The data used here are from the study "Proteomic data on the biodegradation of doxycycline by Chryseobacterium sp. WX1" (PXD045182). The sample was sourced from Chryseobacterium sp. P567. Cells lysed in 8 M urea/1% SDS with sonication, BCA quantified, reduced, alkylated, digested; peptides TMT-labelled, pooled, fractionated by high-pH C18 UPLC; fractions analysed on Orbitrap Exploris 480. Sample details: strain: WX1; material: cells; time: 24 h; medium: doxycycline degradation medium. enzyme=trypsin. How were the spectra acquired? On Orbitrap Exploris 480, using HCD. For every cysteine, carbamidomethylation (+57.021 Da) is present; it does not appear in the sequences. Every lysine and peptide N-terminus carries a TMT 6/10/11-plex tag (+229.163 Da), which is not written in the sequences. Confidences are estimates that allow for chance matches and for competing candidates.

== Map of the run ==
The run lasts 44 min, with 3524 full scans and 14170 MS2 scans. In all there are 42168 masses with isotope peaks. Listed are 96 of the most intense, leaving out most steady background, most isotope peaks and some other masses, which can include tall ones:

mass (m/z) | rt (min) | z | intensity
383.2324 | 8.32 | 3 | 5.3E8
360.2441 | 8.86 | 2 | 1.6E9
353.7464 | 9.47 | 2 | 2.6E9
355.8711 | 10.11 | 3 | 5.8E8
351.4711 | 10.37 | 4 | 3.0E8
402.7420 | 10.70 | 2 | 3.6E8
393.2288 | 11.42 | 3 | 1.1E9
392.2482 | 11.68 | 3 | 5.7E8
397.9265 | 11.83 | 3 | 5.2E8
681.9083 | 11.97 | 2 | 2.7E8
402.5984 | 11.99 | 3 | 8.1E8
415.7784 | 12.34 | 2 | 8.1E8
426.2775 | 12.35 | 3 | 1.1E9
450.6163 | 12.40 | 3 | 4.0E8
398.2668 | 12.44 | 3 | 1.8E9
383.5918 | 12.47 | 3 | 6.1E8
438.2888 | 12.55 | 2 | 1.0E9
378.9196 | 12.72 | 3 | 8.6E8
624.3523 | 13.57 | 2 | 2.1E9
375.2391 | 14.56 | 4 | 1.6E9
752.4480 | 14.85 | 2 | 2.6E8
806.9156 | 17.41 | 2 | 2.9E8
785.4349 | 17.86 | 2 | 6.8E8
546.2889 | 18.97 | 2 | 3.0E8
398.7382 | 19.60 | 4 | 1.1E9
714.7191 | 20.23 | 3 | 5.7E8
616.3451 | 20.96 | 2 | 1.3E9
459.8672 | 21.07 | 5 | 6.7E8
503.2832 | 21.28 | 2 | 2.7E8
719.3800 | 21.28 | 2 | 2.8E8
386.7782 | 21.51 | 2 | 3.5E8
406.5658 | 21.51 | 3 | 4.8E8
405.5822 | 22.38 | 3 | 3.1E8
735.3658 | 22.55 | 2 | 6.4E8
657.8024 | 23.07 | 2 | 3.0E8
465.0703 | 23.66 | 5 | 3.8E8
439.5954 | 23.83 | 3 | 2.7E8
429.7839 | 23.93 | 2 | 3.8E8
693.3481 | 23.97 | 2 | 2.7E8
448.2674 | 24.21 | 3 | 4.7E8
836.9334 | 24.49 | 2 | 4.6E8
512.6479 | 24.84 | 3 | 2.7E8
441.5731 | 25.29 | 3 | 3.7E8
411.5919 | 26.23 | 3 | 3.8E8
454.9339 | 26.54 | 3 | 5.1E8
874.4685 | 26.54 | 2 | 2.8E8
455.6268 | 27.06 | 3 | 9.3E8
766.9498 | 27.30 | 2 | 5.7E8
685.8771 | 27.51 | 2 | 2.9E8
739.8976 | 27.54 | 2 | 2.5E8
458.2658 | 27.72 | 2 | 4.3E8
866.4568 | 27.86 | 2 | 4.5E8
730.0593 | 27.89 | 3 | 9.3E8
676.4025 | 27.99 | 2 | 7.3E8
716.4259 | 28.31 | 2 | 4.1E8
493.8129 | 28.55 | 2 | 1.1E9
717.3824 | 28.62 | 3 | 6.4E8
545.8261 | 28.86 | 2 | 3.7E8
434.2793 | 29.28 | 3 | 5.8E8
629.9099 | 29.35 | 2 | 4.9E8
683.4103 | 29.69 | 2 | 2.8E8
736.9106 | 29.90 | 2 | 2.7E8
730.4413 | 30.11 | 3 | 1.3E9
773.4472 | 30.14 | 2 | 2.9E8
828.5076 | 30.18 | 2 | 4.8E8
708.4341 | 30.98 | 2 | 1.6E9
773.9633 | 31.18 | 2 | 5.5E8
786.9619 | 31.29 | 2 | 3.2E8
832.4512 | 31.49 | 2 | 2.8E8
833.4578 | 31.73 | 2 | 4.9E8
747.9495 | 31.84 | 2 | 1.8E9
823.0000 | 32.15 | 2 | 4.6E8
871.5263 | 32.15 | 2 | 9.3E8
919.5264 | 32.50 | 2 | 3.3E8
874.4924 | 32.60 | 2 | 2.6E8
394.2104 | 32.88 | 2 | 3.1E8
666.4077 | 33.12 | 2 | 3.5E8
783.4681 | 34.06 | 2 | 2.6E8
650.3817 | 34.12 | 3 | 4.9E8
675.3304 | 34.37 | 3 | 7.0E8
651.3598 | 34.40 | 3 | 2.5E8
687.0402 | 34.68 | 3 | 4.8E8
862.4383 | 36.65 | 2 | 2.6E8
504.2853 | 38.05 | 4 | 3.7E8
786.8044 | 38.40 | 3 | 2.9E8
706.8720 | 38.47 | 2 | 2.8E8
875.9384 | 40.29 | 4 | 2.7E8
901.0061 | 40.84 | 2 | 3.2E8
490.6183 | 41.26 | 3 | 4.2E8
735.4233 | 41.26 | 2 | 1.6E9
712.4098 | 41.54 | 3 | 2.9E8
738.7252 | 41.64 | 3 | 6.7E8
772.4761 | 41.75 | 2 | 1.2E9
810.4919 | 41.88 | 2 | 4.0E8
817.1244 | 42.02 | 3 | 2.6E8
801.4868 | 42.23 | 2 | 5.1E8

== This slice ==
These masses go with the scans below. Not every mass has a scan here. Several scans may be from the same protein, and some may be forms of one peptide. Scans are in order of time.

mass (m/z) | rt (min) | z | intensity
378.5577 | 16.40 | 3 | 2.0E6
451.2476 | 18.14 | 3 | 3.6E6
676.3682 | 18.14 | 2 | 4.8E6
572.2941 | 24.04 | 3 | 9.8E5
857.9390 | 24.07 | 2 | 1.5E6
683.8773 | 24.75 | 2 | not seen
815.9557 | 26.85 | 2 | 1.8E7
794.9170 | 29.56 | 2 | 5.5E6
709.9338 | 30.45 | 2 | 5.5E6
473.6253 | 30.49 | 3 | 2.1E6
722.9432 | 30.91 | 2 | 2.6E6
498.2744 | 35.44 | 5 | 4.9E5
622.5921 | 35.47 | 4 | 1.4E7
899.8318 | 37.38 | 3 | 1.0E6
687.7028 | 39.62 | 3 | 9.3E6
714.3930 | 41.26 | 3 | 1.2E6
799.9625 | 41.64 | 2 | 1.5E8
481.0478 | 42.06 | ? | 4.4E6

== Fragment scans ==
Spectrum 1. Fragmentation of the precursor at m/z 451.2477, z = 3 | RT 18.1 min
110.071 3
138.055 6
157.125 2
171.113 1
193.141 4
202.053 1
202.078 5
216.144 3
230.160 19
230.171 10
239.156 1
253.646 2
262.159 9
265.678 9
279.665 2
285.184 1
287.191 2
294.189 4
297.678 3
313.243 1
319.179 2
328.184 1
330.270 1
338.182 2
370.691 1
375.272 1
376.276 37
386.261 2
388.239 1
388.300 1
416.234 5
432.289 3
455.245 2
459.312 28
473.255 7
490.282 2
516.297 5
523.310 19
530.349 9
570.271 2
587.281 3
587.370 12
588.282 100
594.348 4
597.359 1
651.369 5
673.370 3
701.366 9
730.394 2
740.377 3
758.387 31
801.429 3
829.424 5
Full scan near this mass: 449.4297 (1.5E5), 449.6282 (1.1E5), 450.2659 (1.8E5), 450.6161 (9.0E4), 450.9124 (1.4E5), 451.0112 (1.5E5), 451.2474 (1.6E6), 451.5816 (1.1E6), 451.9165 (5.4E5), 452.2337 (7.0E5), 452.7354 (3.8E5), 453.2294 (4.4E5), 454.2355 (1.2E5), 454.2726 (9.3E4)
Peptide call: GEGDLGAM[Oxidation]K (confidence 99%)
From: Threonine--tRNA ligase (thrS, A0A411DN11, Chryseobacterium indologenes)
Identified fragments: 171.113 is int LG; 230.160 is y2-CH4SO^2; 230.171 is whole tag; 253.646 is y2-NH3^2; 262.159 is y2^2; 265.678 is y3-CH4SO^2; 287.191 is b1; 297.678 is y3^2; 376.276 is y1; 388.239 is a2; 416.234 is b2; 455.245 is b3-H2O; 459.312 is y2-CH4SO; 473.255 is b3; 523.310 is y2; 530.349 is y3-CH4SO; 570.271 is b4-H2O; 587.370 is y4-CH4SO; 588.282 is b4; 594.348 is y3; 651.369 is y4; 673.370 is a5; 701.366 is b5; 730.394 is a6; 740.377 is b6-H2O; 758.387 is b6; 801.429 is a7; 829.424 is b7

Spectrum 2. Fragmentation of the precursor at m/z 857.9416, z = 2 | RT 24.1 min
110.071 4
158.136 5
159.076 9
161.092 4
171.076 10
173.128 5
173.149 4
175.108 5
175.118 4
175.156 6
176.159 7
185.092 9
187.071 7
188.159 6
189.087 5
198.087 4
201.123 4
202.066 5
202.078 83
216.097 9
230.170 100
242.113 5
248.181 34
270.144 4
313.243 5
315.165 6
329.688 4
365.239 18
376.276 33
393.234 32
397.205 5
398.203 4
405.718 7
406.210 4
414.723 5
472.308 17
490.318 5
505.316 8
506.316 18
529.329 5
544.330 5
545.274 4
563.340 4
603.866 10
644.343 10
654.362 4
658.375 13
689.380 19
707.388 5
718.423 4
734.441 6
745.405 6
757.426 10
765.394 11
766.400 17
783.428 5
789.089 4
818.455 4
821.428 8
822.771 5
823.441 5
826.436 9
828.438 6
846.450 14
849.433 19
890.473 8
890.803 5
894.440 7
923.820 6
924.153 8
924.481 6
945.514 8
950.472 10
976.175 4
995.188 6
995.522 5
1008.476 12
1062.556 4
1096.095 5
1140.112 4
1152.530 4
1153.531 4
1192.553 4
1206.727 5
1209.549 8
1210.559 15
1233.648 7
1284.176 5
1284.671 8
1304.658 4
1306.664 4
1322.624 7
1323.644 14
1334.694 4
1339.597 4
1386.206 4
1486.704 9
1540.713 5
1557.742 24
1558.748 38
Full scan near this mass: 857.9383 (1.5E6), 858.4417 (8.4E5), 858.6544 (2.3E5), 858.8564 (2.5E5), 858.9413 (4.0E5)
Peptide call: YIGSDENW[Oxidation]EK (confidence 90%)
From: Threonine--tRNA ligase (thrS, A0A411DN11, Chryseobacterium indologenes)
Identified fragments: 230.170 is whole tag; 365.239 is a1; 376.276 is y1; 393.234 is b1; 505.316 is y2; 506.316 is b2; 563.340 is b3; 689.380 is y3-H2O; 707.388 is y3; 765.394 is b5; 821.428 is y4; 849.433 is p-NH3^2; 894.440 is b6; 950.472 is y5; 1008.476 is b7; 1152.530 is y7; 1153.531 is y7 13C; 1192.553 is b8-H2O; 1209.549 is y8; 1210.559 is b8; 1322.624 is y9; 1339.597 is b9

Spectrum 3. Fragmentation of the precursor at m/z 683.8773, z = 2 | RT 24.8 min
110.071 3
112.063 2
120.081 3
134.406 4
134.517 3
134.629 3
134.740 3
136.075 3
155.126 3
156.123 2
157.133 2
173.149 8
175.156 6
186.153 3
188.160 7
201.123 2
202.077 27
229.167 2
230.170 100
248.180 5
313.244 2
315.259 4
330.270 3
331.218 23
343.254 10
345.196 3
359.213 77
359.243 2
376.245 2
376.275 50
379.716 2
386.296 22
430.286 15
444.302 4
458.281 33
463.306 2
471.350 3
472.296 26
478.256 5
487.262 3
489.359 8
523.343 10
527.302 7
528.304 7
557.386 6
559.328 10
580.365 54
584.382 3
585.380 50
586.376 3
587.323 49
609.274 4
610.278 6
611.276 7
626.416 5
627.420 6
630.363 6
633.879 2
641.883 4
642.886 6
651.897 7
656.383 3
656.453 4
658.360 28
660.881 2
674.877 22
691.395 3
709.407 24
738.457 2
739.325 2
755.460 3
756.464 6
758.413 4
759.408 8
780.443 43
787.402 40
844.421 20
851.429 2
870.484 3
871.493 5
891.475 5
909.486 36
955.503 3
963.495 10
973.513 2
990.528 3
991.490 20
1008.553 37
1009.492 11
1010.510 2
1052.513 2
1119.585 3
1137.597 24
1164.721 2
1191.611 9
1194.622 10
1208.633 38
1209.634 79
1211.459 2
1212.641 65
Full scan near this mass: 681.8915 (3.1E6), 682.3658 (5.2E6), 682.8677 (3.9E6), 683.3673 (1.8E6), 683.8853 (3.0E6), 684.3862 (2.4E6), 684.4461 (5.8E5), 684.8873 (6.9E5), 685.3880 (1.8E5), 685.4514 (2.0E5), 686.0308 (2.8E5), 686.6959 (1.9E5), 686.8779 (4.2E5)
Peptide call: EVEAEGFK (confidence 90%)
From: XRE family transcriptional regulator (EU348_19480, A0A411DS86, Chryseobacterium indologenes)
Identified fragments: 120.081 is immonium F; 230.170 is whole tag; 331.218 is a1; 359.213 is b1; 376.275 is y1; 430.286 is a2; 458.281 is b2; 523.343 is y2; 559.328 is a3; 580.365 is y3; 587.323 is b3; 630.363 is a4; 658.360 is b4; 674.877 is p-H2O^2; 691.395 is y4-H2O; 709.407 is y4; 759.408 is a5; 780.443 is y5; 787.402 is b5; 844.421 is b6; 891.475 is y6-H2O; 909.486 is y6; 963.495 is a7; 991.490 is b7; 1008.553 is y7

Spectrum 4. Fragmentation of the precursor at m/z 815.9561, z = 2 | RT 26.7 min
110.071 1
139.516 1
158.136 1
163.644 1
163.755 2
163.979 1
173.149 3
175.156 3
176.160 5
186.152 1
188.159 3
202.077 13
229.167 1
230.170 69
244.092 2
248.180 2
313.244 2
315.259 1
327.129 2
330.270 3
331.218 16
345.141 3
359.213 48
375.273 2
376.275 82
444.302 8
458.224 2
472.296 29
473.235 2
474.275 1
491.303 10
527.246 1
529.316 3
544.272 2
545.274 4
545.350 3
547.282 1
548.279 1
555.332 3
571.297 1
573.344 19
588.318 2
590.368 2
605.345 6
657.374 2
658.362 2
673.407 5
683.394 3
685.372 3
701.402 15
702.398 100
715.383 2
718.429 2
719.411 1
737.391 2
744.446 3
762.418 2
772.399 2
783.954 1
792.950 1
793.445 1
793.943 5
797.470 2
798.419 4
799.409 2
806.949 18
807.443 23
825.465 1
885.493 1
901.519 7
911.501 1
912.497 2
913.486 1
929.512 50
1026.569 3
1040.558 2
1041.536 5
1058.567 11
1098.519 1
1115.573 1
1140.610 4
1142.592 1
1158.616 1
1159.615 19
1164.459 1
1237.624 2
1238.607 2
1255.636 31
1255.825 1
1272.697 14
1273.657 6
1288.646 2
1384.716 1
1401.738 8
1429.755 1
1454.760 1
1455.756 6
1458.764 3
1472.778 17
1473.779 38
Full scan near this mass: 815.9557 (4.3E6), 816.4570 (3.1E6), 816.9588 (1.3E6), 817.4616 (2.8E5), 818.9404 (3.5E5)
Peptide call: ELTQDLPNDK (confidence 99%)
From: a variant or close relative of 3'-5' exonuclease (EG352_14140, A0A1Z3W5R7, Chryseobacterium indologenes)
Identified fragments: 230.170 is whole tag; 244.092 is int QD; 327.129 is int PND; 331.218 is a1; 345.141 is int TQD; 359.213 is b1; 376.275 is y1; 444.302 is a2; 458.224 is int LTQD; 472.296 is b2; 474.275 is y2-NH3; 491.303 is y2; 545.350 is a3; 555.332 is b3-H2O; 573.344 is b3; 588.318 is y3-NH3; 605.345 is y3; 673.407 is a4; 683.394 is b4-H2O; 685.372 is y4-NH3; 701.402 is b4; 702.398 is y4; 797.470 is y5-H2O; 798.419 is b5-H2O; 799.409 is b5-NH3; 806.949 is p-H2O^2; 807.443 is p-NH3^2; 901.519 is a6; 911.501 is b6-H2O; 913.486 is y6-NH3; 929.512 is b6; 1026.569 is b7; 1040.558 is y7-H2O; 1041.536 is y7-NH3; 1058.567 is y7; 1140.610 is b8; 1142.592 is y8-NH3; 1159.615 is y8; 1237.624 is b9-H2O; 1238.607 is b9-NH3; 1255.636 is b9; 1272.697 is y9

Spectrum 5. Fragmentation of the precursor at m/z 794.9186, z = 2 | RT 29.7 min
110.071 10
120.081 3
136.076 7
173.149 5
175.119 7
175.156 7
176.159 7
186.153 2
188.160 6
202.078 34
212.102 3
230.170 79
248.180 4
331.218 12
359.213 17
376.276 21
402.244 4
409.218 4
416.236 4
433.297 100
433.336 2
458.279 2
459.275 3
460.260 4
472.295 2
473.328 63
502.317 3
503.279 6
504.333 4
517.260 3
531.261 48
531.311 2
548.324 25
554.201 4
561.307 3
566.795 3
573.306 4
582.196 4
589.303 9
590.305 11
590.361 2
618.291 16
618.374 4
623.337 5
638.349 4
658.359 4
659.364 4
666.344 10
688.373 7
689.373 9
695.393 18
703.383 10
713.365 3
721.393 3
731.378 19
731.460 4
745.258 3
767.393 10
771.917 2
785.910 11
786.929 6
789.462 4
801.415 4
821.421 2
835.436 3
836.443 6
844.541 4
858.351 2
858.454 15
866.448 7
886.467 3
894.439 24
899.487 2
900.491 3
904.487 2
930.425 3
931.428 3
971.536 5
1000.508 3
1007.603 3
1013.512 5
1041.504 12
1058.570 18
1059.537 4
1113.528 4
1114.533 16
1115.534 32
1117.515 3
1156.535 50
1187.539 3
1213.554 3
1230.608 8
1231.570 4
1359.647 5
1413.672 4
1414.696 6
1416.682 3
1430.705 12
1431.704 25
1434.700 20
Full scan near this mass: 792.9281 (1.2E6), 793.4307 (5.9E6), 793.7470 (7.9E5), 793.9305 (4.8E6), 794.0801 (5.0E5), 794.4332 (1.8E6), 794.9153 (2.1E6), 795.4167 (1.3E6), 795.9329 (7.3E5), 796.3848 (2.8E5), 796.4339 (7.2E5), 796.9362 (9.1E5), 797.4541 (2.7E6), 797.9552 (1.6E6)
Peptide call: EGDSLYFN[Deamidated]GK (confidence 99%)
From: XRE family transcriptional regulator (EU348_19480, A0A411DS86, Chryseobacterium indologenes)
Identified fragments: 120.081 is immonium F; 136.076 is immonium Y; 230.170 is whole tag; 331.218 is a1; 359.213 is b1; 376.276 is y1; 416.236 is b2; 433.297 is y2; 531.261 is b3; 548.324 is y3; 618.291 is b4; 695.393 is y4; 703.383 is a5; 713.365 is b5-H2O; 731.378 is b5; 785.910 is p-H2O^2; 858.454 is y5; 866.448 is a6; 894.439 is b6; 971.536 is y6; 1013.512 is a7; 1041.504 is b7; 1058.570 is y7; 1156.535 is b8; 1213.554 is b9; 1230.608 is y9

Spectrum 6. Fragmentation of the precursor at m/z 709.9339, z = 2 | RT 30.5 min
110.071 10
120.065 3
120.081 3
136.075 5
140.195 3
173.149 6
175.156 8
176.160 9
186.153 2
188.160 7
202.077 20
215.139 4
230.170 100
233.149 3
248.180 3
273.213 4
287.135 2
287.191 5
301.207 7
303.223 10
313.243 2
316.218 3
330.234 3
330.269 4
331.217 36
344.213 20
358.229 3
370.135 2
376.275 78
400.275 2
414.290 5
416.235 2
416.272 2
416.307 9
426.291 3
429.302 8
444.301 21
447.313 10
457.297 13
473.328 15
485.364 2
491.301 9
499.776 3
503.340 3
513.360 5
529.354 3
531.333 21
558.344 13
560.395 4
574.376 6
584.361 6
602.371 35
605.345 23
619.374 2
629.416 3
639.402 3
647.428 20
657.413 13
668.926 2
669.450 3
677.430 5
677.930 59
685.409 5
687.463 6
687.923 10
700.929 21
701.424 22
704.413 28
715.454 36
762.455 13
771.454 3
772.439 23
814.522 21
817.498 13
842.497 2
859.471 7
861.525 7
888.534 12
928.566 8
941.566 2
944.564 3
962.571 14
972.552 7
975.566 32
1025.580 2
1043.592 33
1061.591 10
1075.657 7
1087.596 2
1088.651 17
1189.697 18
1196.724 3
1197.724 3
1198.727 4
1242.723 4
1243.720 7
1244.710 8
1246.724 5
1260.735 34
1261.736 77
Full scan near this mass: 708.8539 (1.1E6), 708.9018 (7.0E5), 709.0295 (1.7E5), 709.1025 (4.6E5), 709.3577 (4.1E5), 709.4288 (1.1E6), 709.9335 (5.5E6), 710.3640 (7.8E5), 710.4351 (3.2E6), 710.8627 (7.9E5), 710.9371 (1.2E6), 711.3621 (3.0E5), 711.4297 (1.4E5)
Peptide call: TISAIVNDK (confidence 99%)
From: Threonine--tRNA ligase (thrS, A0A411DN11, Chryseobacterium indologenes)
Identified fragments: 230.170 is whole tag; 303.223 is a1; 331.217 is b1; 376.275 is y1; 416.307 is a2; 426.291 is b2-H2O; 444.301 is b2; 491.301 is y2; 503.340 is a3; 531.333 is b3; 574.376 is a4; 584.361 is b4-H2O; 602.371 is b4; 605.345 is y3; 687.463 is a5; 700.929 is p-H2O^2; 701.424 is p-NH3^2; 704.413 is y4; 715.454 is b5; 814.522 is b6; 817.498 is y5; 888.534 is y6; 928.566 is b7; 975.566 is y7; 1025.580 is b8-H2O; 1043.592 is b8; 1088.651 is y8

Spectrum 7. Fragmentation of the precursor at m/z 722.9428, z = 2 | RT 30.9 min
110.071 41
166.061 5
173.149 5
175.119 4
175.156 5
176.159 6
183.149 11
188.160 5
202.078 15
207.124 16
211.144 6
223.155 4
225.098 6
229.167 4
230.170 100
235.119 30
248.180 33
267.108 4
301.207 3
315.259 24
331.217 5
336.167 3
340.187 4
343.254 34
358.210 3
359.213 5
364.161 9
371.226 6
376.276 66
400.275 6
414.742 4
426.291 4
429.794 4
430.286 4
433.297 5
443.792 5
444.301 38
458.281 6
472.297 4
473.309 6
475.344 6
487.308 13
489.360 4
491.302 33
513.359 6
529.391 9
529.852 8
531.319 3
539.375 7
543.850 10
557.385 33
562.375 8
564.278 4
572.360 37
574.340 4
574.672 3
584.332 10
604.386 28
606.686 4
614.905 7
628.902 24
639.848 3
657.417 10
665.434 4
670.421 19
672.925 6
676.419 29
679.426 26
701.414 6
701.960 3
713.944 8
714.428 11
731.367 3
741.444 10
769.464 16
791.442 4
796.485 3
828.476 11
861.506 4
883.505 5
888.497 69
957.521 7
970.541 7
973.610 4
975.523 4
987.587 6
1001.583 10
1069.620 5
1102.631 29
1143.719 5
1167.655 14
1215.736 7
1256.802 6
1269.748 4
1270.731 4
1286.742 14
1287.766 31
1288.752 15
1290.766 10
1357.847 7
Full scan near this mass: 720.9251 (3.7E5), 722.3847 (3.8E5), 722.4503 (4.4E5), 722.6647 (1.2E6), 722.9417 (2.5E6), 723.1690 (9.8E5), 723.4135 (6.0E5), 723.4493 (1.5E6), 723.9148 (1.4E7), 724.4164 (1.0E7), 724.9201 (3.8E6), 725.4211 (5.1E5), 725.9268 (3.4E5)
Peptide call: ITLPDNSVK (confidence 99%)
From: Threonine--tRNA ligase (thrS, A0A411DN11, Chryseobacterium indologenes)
Identified fragments: 230.170 is whole tag; 315.259 is a1; 343.254 is b1; 376.276 is y1; 426.291 is b2-H2O; 444.301 is b2; 475.344 is y2; 529.391 is a3; 539.375 is b3-H2O; 557.385 is b3; 562.375 is y3; 676.419 is y4; 714.428 is p-NH3^2; 769.464 is b5; 791.442 is y5; 883.505 is b6; 888.497 is y6; 970.541 is b7; 1001.583 is y7; 1102.631 is y8

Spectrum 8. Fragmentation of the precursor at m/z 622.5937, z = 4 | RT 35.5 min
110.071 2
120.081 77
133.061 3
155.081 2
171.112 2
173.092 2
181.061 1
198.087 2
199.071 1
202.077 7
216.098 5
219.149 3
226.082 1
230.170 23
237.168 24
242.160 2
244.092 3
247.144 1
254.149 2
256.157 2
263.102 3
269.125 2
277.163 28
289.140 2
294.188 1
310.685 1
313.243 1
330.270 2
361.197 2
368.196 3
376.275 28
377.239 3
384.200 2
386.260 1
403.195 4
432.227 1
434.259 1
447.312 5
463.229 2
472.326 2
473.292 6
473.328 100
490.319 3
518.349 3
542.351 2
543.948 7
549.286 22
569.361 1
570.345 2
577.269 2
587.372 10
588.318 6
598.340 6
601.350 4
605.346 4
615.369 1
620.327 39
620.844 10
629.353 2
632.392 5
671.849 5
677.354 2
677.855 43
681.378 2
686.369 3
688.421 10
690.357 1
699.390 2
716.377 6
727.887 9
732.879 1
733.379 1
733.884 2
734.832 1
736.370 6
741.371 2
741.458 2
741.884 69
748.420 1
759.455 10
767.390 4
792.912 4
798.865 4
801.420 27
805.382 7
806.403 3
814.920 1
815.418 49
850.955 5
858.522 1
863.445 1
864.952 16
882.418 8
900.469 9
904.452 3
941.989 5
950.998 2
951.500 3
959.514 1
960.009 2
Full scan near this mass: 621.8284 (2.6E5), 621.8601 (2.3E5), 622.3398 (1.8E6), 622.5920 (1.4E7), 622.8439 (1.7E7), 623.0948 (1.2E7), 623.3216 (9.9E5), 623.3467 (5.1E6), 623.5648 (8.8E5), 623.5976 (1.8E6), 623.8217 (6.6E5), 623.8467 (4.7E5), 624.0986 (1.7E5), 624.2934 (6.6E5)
Peptide call: FGDAFDKDQFVATNPK (confidence 99%)
From: Glycine--tRNA ligase (glyQS, A0A1Z3W6S5, Chryseobacterium indologenes)
Identified fragments: 120.081 is immonium F; 155.081 is int AT-H2O; 171.112 is int VA; 173.092 is int AT; 198.087 is int TN-H2O; 216.098 is int TN; 219.149 is int FV-CO; 230.170 is whole tag; 237.168 is y2^2; 244.092 is int DQ; 247.144 is int FV; 263.102 is int FD; 294.188 is y3^2; 376.275 is y1; 377.239 is b1; 434.259 is b2; 473.292 is int DK; 473.328 is y2; 549.286 is b3; 569.361 is y3-H2O; 570.345 is y3-NH3; 587.372 is y3; 588.318 is int DKD; 601.350 is int KDQ; 620.327 is b4; 677.855 is b8^2; 688.421 is y4; 716.377 is int DKDQ; 732.879 is b9-H2O^2; 733.379 is b9-H2O^2 13C; 733.884 is b9-H2O^2 13C2; 741.884 is b9^2; 748.420 is int KDQF; 759.455 is y5; 767.390 is b5; 815.418 is b10^2; 858.522 is y6; 864.952 is b11^2; 882.418 is b6; 900.469 is b12^2; 941.989 is b13-H2O^2; 950.998 is b13^2; 951.500 is b13^2 13C

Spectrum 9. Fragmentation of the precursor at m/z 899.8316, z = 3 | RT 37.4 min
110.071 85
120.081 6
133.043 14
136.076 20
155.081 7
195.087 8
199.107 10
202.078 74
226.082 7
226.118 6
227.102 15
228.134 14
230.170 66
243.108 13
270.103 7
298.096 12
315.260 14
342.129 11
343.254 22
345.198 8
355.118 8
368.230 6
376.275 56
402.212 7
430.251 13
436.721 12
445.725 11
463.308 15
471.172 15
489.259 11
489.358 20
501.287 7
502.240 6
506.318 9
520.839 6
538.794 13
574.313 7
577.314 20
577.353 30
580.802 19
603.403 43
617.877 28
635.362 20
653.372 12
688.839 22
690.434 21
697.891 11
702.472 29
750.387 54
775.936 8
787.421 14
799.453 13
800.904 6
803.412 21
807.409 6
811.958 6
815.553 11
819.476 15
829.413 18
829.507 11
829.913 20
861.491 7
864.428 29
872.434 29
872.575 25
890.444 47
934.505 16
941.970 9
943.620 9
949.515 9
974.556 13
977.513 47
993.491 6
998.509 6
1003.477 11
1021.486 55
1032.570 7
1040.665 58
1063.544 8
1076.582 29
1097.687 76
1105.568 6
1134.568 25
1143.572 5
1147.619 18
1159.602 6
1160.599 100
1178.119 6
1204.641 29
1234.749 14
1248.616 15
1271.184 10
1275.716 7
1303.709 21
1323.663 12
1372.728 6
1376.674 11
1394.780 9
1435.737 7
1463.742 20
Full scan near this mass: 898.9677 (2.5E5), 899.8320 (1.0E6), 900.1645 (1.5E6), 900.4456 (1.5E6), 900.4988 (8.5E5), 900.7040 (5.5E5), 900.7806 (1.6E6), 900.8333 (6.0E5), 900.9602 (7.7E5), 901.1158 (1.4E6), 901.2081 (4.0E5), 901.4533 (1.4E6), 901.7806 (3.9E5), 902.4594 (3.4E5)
Peptide call: IYEN[Deamidated]GGIVAGVCHGPAGLVNIK (confidence 99%)
From: Thiamine biosynthesis protein ThiJ (AOB46_16020, A0A0N0ZUA4, Chryseobacterium indologenes)
Identified fragments: 110.071 is immonium H; 133.043 is immonium C(cam); 136.076 is immonium Y; 155.081 is int GP; 195.087 is int HG; 226.118 is int GPA; 228.134 is int NI; 230.170 is whole tag; 270.103 is int CH-CO; 298.096 is int CH; 315.260 is a1; 343.254 is b1; 355.118 is int CHG; 376.275 is y1; 489.358 is y2; 506.318 is b2; 520.839 is y8^2; 603.403 is y3; 617.877 is y10^2; 635.362 is b3; 697.891 is y11^2; 702.472 is y4; 750.387 is b4; 775.936 is y13^2; 800.904 is b13^2; 807.409 is b5; 815.553 is y5; 829.413 is b14^2; 829.913 is b14^2 13C; 864.428 is b6; 872.575 is y6; 941.970 is b17^2; 943.620 is y7; 949.515 is a7; 974.556 is y18^2; 977.513 is b7; 998.509 is b18^2; 1040.665 is y8; 1076.582 is b8; 1097.687 is y9; 1147.619 is b9; 1178.119 is y21^2; 1204.641 is b10; 1234.749 is y10; 1275.716 is a11; 1303.709 is b11; 1394.780 is y11; 1435.737 is a12; 1463.742 is b12

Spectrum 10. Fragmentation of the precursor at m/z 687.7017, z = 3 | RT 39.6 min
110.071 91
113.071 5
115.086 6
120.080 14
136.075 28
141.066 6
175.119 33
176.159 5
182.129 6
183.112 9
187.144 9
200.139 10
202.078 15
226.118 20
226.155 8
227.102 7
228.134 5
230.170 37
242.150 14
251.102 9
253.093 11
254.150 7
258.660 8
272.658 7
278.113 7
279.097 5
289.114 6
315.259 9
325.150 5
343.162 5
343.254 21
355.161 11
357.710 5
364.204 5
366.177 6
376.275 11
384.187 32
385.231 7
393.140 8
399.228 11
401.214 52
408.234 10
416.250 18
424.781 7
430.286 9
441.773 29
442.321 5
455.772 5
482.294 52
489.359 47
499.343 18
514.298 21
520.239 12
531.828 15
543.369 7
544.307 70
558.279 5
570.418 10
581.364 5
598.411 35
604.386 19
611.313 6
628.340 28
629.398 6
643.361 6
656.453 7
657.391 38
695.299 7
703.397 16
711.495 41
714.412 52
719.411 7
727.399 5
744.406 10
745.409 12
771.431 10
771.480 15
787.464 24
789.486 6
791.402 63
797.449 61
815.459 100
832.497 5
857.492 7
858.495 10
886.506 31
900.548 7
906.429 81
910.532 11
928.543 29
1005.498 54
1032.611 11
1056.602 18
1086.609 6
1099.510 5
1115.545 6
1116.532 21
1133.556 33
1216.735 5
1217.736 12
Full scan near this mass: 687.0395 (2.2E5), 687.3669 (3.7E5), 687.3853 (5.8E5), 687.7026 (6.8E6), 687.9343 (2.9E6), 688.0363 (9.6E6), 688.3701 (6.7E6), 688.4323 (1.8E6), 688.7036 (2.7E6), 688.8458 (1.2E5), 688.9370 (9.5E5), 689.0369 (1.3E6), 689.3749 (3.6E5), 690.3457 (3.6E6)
Peptide call: WQLGTIQVDYNLPER (confidence 99%)
From: Threonine--tRNA ligase (thrS, A0A411DN11, Chryseobacterium indologenes)
Identified fragments: 136.075 is immonium Y; 175.119 is y1; 200.139 is int QV-CO; 227.102 is int PE; 228.134 is int QV; 230.170 is whole tag; 242.150 is int QL; 251.102 is int DY-CO; 278.113 is int YN; 279.097 is int DY; 343.162 is int QVD; 384.187 is y3-NH3; 393.140 is int DYN; 401.214 is y3; 416.250 is b1; 514.298 is y4; 544.307 is b2; 558.279 is y9-H2O^2; 611.313 is y5-NH3; 628.340 is y5; 629.398 is a3; 657.391 is b3; 714.412 is b4; 787.464 is a5; 791.402 is y6; 797.449 is b5-H2O; 815.459 is b5; 900.548 is a6; 906.429 is y7; 910.532 is b6-H2O; 928.543 is b6; 1005.498 is y8; 1056.602 is b7; 1115.545 is y9-H2O; 1116.532 is y9-NH3; 1133.556 is y9

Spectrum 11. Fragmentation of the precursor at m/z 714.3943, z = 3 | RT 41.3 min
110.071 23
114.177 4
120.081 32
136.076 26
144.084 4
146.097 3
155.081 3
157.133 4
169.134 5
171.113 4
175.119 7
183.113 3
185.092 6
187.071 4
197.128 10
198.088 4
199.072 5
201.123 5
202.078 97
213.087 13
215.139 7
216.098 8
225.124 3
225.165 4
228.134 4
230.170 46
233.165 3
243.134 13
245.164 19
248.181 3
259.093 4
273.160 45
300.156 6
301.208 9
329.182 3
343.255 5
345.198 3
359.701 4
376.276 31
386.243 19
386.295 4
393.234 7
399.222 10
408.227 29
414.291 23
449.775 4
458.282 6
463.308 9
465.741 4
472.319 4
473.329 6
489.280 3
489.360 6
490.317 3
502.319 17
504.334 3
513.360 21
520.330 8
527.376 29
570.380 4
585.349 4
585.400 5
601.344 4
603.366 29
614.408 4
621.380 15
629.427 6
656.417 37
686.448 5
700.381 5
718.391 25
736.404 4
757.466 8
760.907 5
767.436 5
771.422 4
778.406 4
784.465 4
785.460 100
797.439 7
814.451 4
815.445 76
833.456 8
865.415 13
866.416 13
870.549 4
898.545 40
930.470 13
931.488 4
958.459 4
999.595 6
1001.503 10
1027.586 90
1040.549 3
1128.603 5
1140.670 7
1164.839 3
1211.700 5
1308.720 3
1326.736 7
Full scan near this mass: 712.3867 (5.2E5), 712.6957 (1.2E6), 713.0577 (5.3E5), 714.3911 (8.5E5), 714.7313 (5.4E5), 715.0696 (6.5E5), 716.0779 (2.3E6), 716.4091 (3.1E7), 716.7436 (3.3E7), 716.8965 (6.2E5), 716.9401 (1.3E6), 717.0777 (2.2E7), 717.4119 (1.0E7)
Peptide call: ALIEELEIADPD[Dehydrated]TGSK (confidence 45%) or ALIEELEIADPDT[Dehydrated]GSK (confidence 40%)
From: Glycine--tRNA ligase (glyQS, A0A1Z3W6S5, Chryseobacterium indologenes)
Identified fragments (first sequence): 185.092 is int DP-CO; 187.071 is int AD; 199.072 is int D[Dehydrated]T; 213.087 is int DP; 215.139 is int IE-CO; 225.124 is int IE-H2O; 230.170 is whole tag; 243.134 is int IE; 259.093 is int EE; 300.156 is int IAD; 301.208 is b1; 359.701 is y5^2; 376.276 is y1; 386.295 is a2; 399.222 is y6-H2O^2; 408.227 is y6^2; 414.291 is b2; 463.308 is y2; 465.741 is y7^2; 502.319 is y3-H2O; 520.330 is y3; 527.376 is b3; 603.366 is y4-H2O; 621.380 is y4; 656.417 is b4; 700.381 is y5-H2O; 718.391 is y5; 757.466 is a5; 785.460 is b5; 797.439 is y6-H2O; 815.445 is y6; 870.549 is a6; 898.545 is b6; 930.470 is y7; 999.595 is a7; 1001.503 is y8; 1027.586 is b7; 1140.670 is b8; 1211.700 is b9; 1308.720 is b10-H2O; 1326.736 is b10

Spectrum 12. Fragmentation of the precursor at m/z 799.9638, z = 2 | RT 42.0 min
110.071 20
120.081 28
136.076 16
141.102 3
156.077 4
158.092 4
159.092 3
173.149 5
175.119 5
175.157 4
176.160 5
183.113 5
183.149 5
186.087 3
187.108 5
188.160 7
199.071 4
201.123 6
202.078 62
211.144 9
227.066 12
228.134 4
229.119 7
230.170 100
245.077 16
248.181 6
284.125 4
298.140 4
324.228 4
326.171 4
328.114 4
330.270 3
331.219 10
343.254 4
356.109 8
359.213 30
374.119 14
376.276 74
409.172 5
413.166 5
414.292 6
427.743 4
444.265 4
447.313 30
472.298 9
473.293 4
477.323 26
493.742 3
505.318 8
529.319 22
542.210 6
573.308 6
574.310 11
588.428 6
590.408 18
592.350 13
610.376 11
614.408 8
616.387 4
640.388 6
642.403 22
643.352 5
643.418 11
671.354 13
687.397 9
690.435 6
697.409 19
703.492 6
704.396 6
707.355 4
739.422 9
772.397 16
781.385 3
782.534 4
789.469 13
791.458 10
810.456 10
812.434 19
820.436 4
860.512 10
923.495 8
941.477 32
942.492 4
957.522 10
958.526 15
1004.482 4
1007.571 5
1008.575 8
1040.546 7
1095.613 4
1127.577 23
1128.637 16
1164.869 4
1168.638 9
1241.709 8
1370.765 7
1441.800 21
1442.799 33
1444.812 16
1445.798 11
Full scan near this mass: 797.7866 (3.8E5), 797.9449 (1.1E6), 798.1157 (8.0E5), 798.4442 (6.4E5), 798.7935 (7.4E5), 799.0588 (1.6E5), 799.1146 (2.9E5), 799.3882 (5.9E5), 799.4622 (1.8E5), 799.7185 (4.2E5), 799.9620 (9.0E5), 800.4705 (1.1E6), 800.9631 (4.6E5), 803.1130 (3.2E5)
Peptide call: ELGIFAFSEK (confidence 99%)
From: Threonine--tRNA ligase (thrS, A0A411DN11, Chryseobacterium indologenes)
Identified fragments: 120.081 is immonium F; 230.170 is whole tag; 331.219 is a1; 359.213 is b1; 376.276 is y1; 472.298 is b2; 505.318 is y2; 529.319 is b3; 592.350 is y3; 614.408 is a4; 642.403 is b4; 739.422 is y4; 789.469 is b5; 791.458 is p-NH3^2; 810.456 is y5; 860.512 is b6; 957.522 is y6; 1007.571 is b7

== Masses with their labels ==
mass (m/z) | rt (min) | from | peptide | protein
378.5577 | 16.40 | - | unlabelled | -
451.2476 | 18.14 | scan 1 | GEGDLGAM[Oxidation]K | thrS
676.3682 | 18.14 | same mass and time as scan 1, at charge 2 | GEGDLGAM[Oxidation]K | thrS
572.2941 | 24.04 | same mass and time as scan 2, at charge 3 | YIGSDENW[Oxidation]EK | thrS
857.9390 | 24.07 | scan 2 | YIGSDENW[Oxidation]EK | thrS
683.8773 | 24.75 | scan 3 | EVEAEGFK | XRE family transcriptional regulator (A0A411DS86)
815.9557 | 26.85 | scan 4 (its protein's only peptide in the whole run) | ELTQDLPNDK | a variant or close relative of 3'-5' exonuclease (A0A1Z3W5R7) (rests on one peptide)
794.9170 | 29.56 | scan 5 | EGDSLYFN[Deamidated]GK | XRE family transcriptional regulator (A0A411DS86)
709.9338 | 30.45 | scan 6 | TISAIVNDK | thrS
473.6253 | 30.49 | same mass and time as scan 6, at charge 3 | TISAIVNDK | thrS
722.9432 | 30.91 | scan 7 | ITLPDNSVK | thrS
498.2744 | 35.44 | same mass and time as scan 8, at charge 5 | FGDAFDKDQFVATNPK | glyQS
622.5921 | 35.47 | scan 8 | FGDAFDKDQFVATNPK | glyQS
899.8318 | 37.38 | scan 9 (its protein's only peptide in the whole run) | IYEN[Deamidated]GGIVAGVCHGPAGLVNIK | Thiamine biosynthesis protein ThiJ (A0A0N0ZUA4) (rests on one peptide)
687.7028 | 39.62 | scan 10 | WQLGTIQVDYNLPER | thrS
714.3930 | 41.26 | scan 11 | ALIEELEIADPD[Dehydrated]TGSK (site uncertain) | glyQS
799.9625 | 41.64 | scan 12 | ELGIFAFSEK | thrS
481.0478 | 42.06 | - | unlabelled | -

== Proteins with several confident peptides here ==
- Scans 1, 2, 6, 7, 10 and 12: 6 peptides of Threonine--tRNA ligase (thrS, A0A411DN11, Chryseobacterium indologenes). These scans cover residues 4-12, 35-43, 247-256, 432-441, 483-497 and 617-625 of its 639 residues.
- Scans 3 and 5: 2 peptides of XRE family transcriptional regulator (EU348_19480, A0A411DS86, Chryseobacterium indologenes). These scans cover residues 92-99 and 157-166 of its 189 residues.
- Scans 8 and 11: 2 peptides of Glycine--tRNA ligase (glyQS, A0A1Z3W6S5, Chryseobacterium indologenes). These scans cover residues 128-143 and 172-187 of its 513 residues.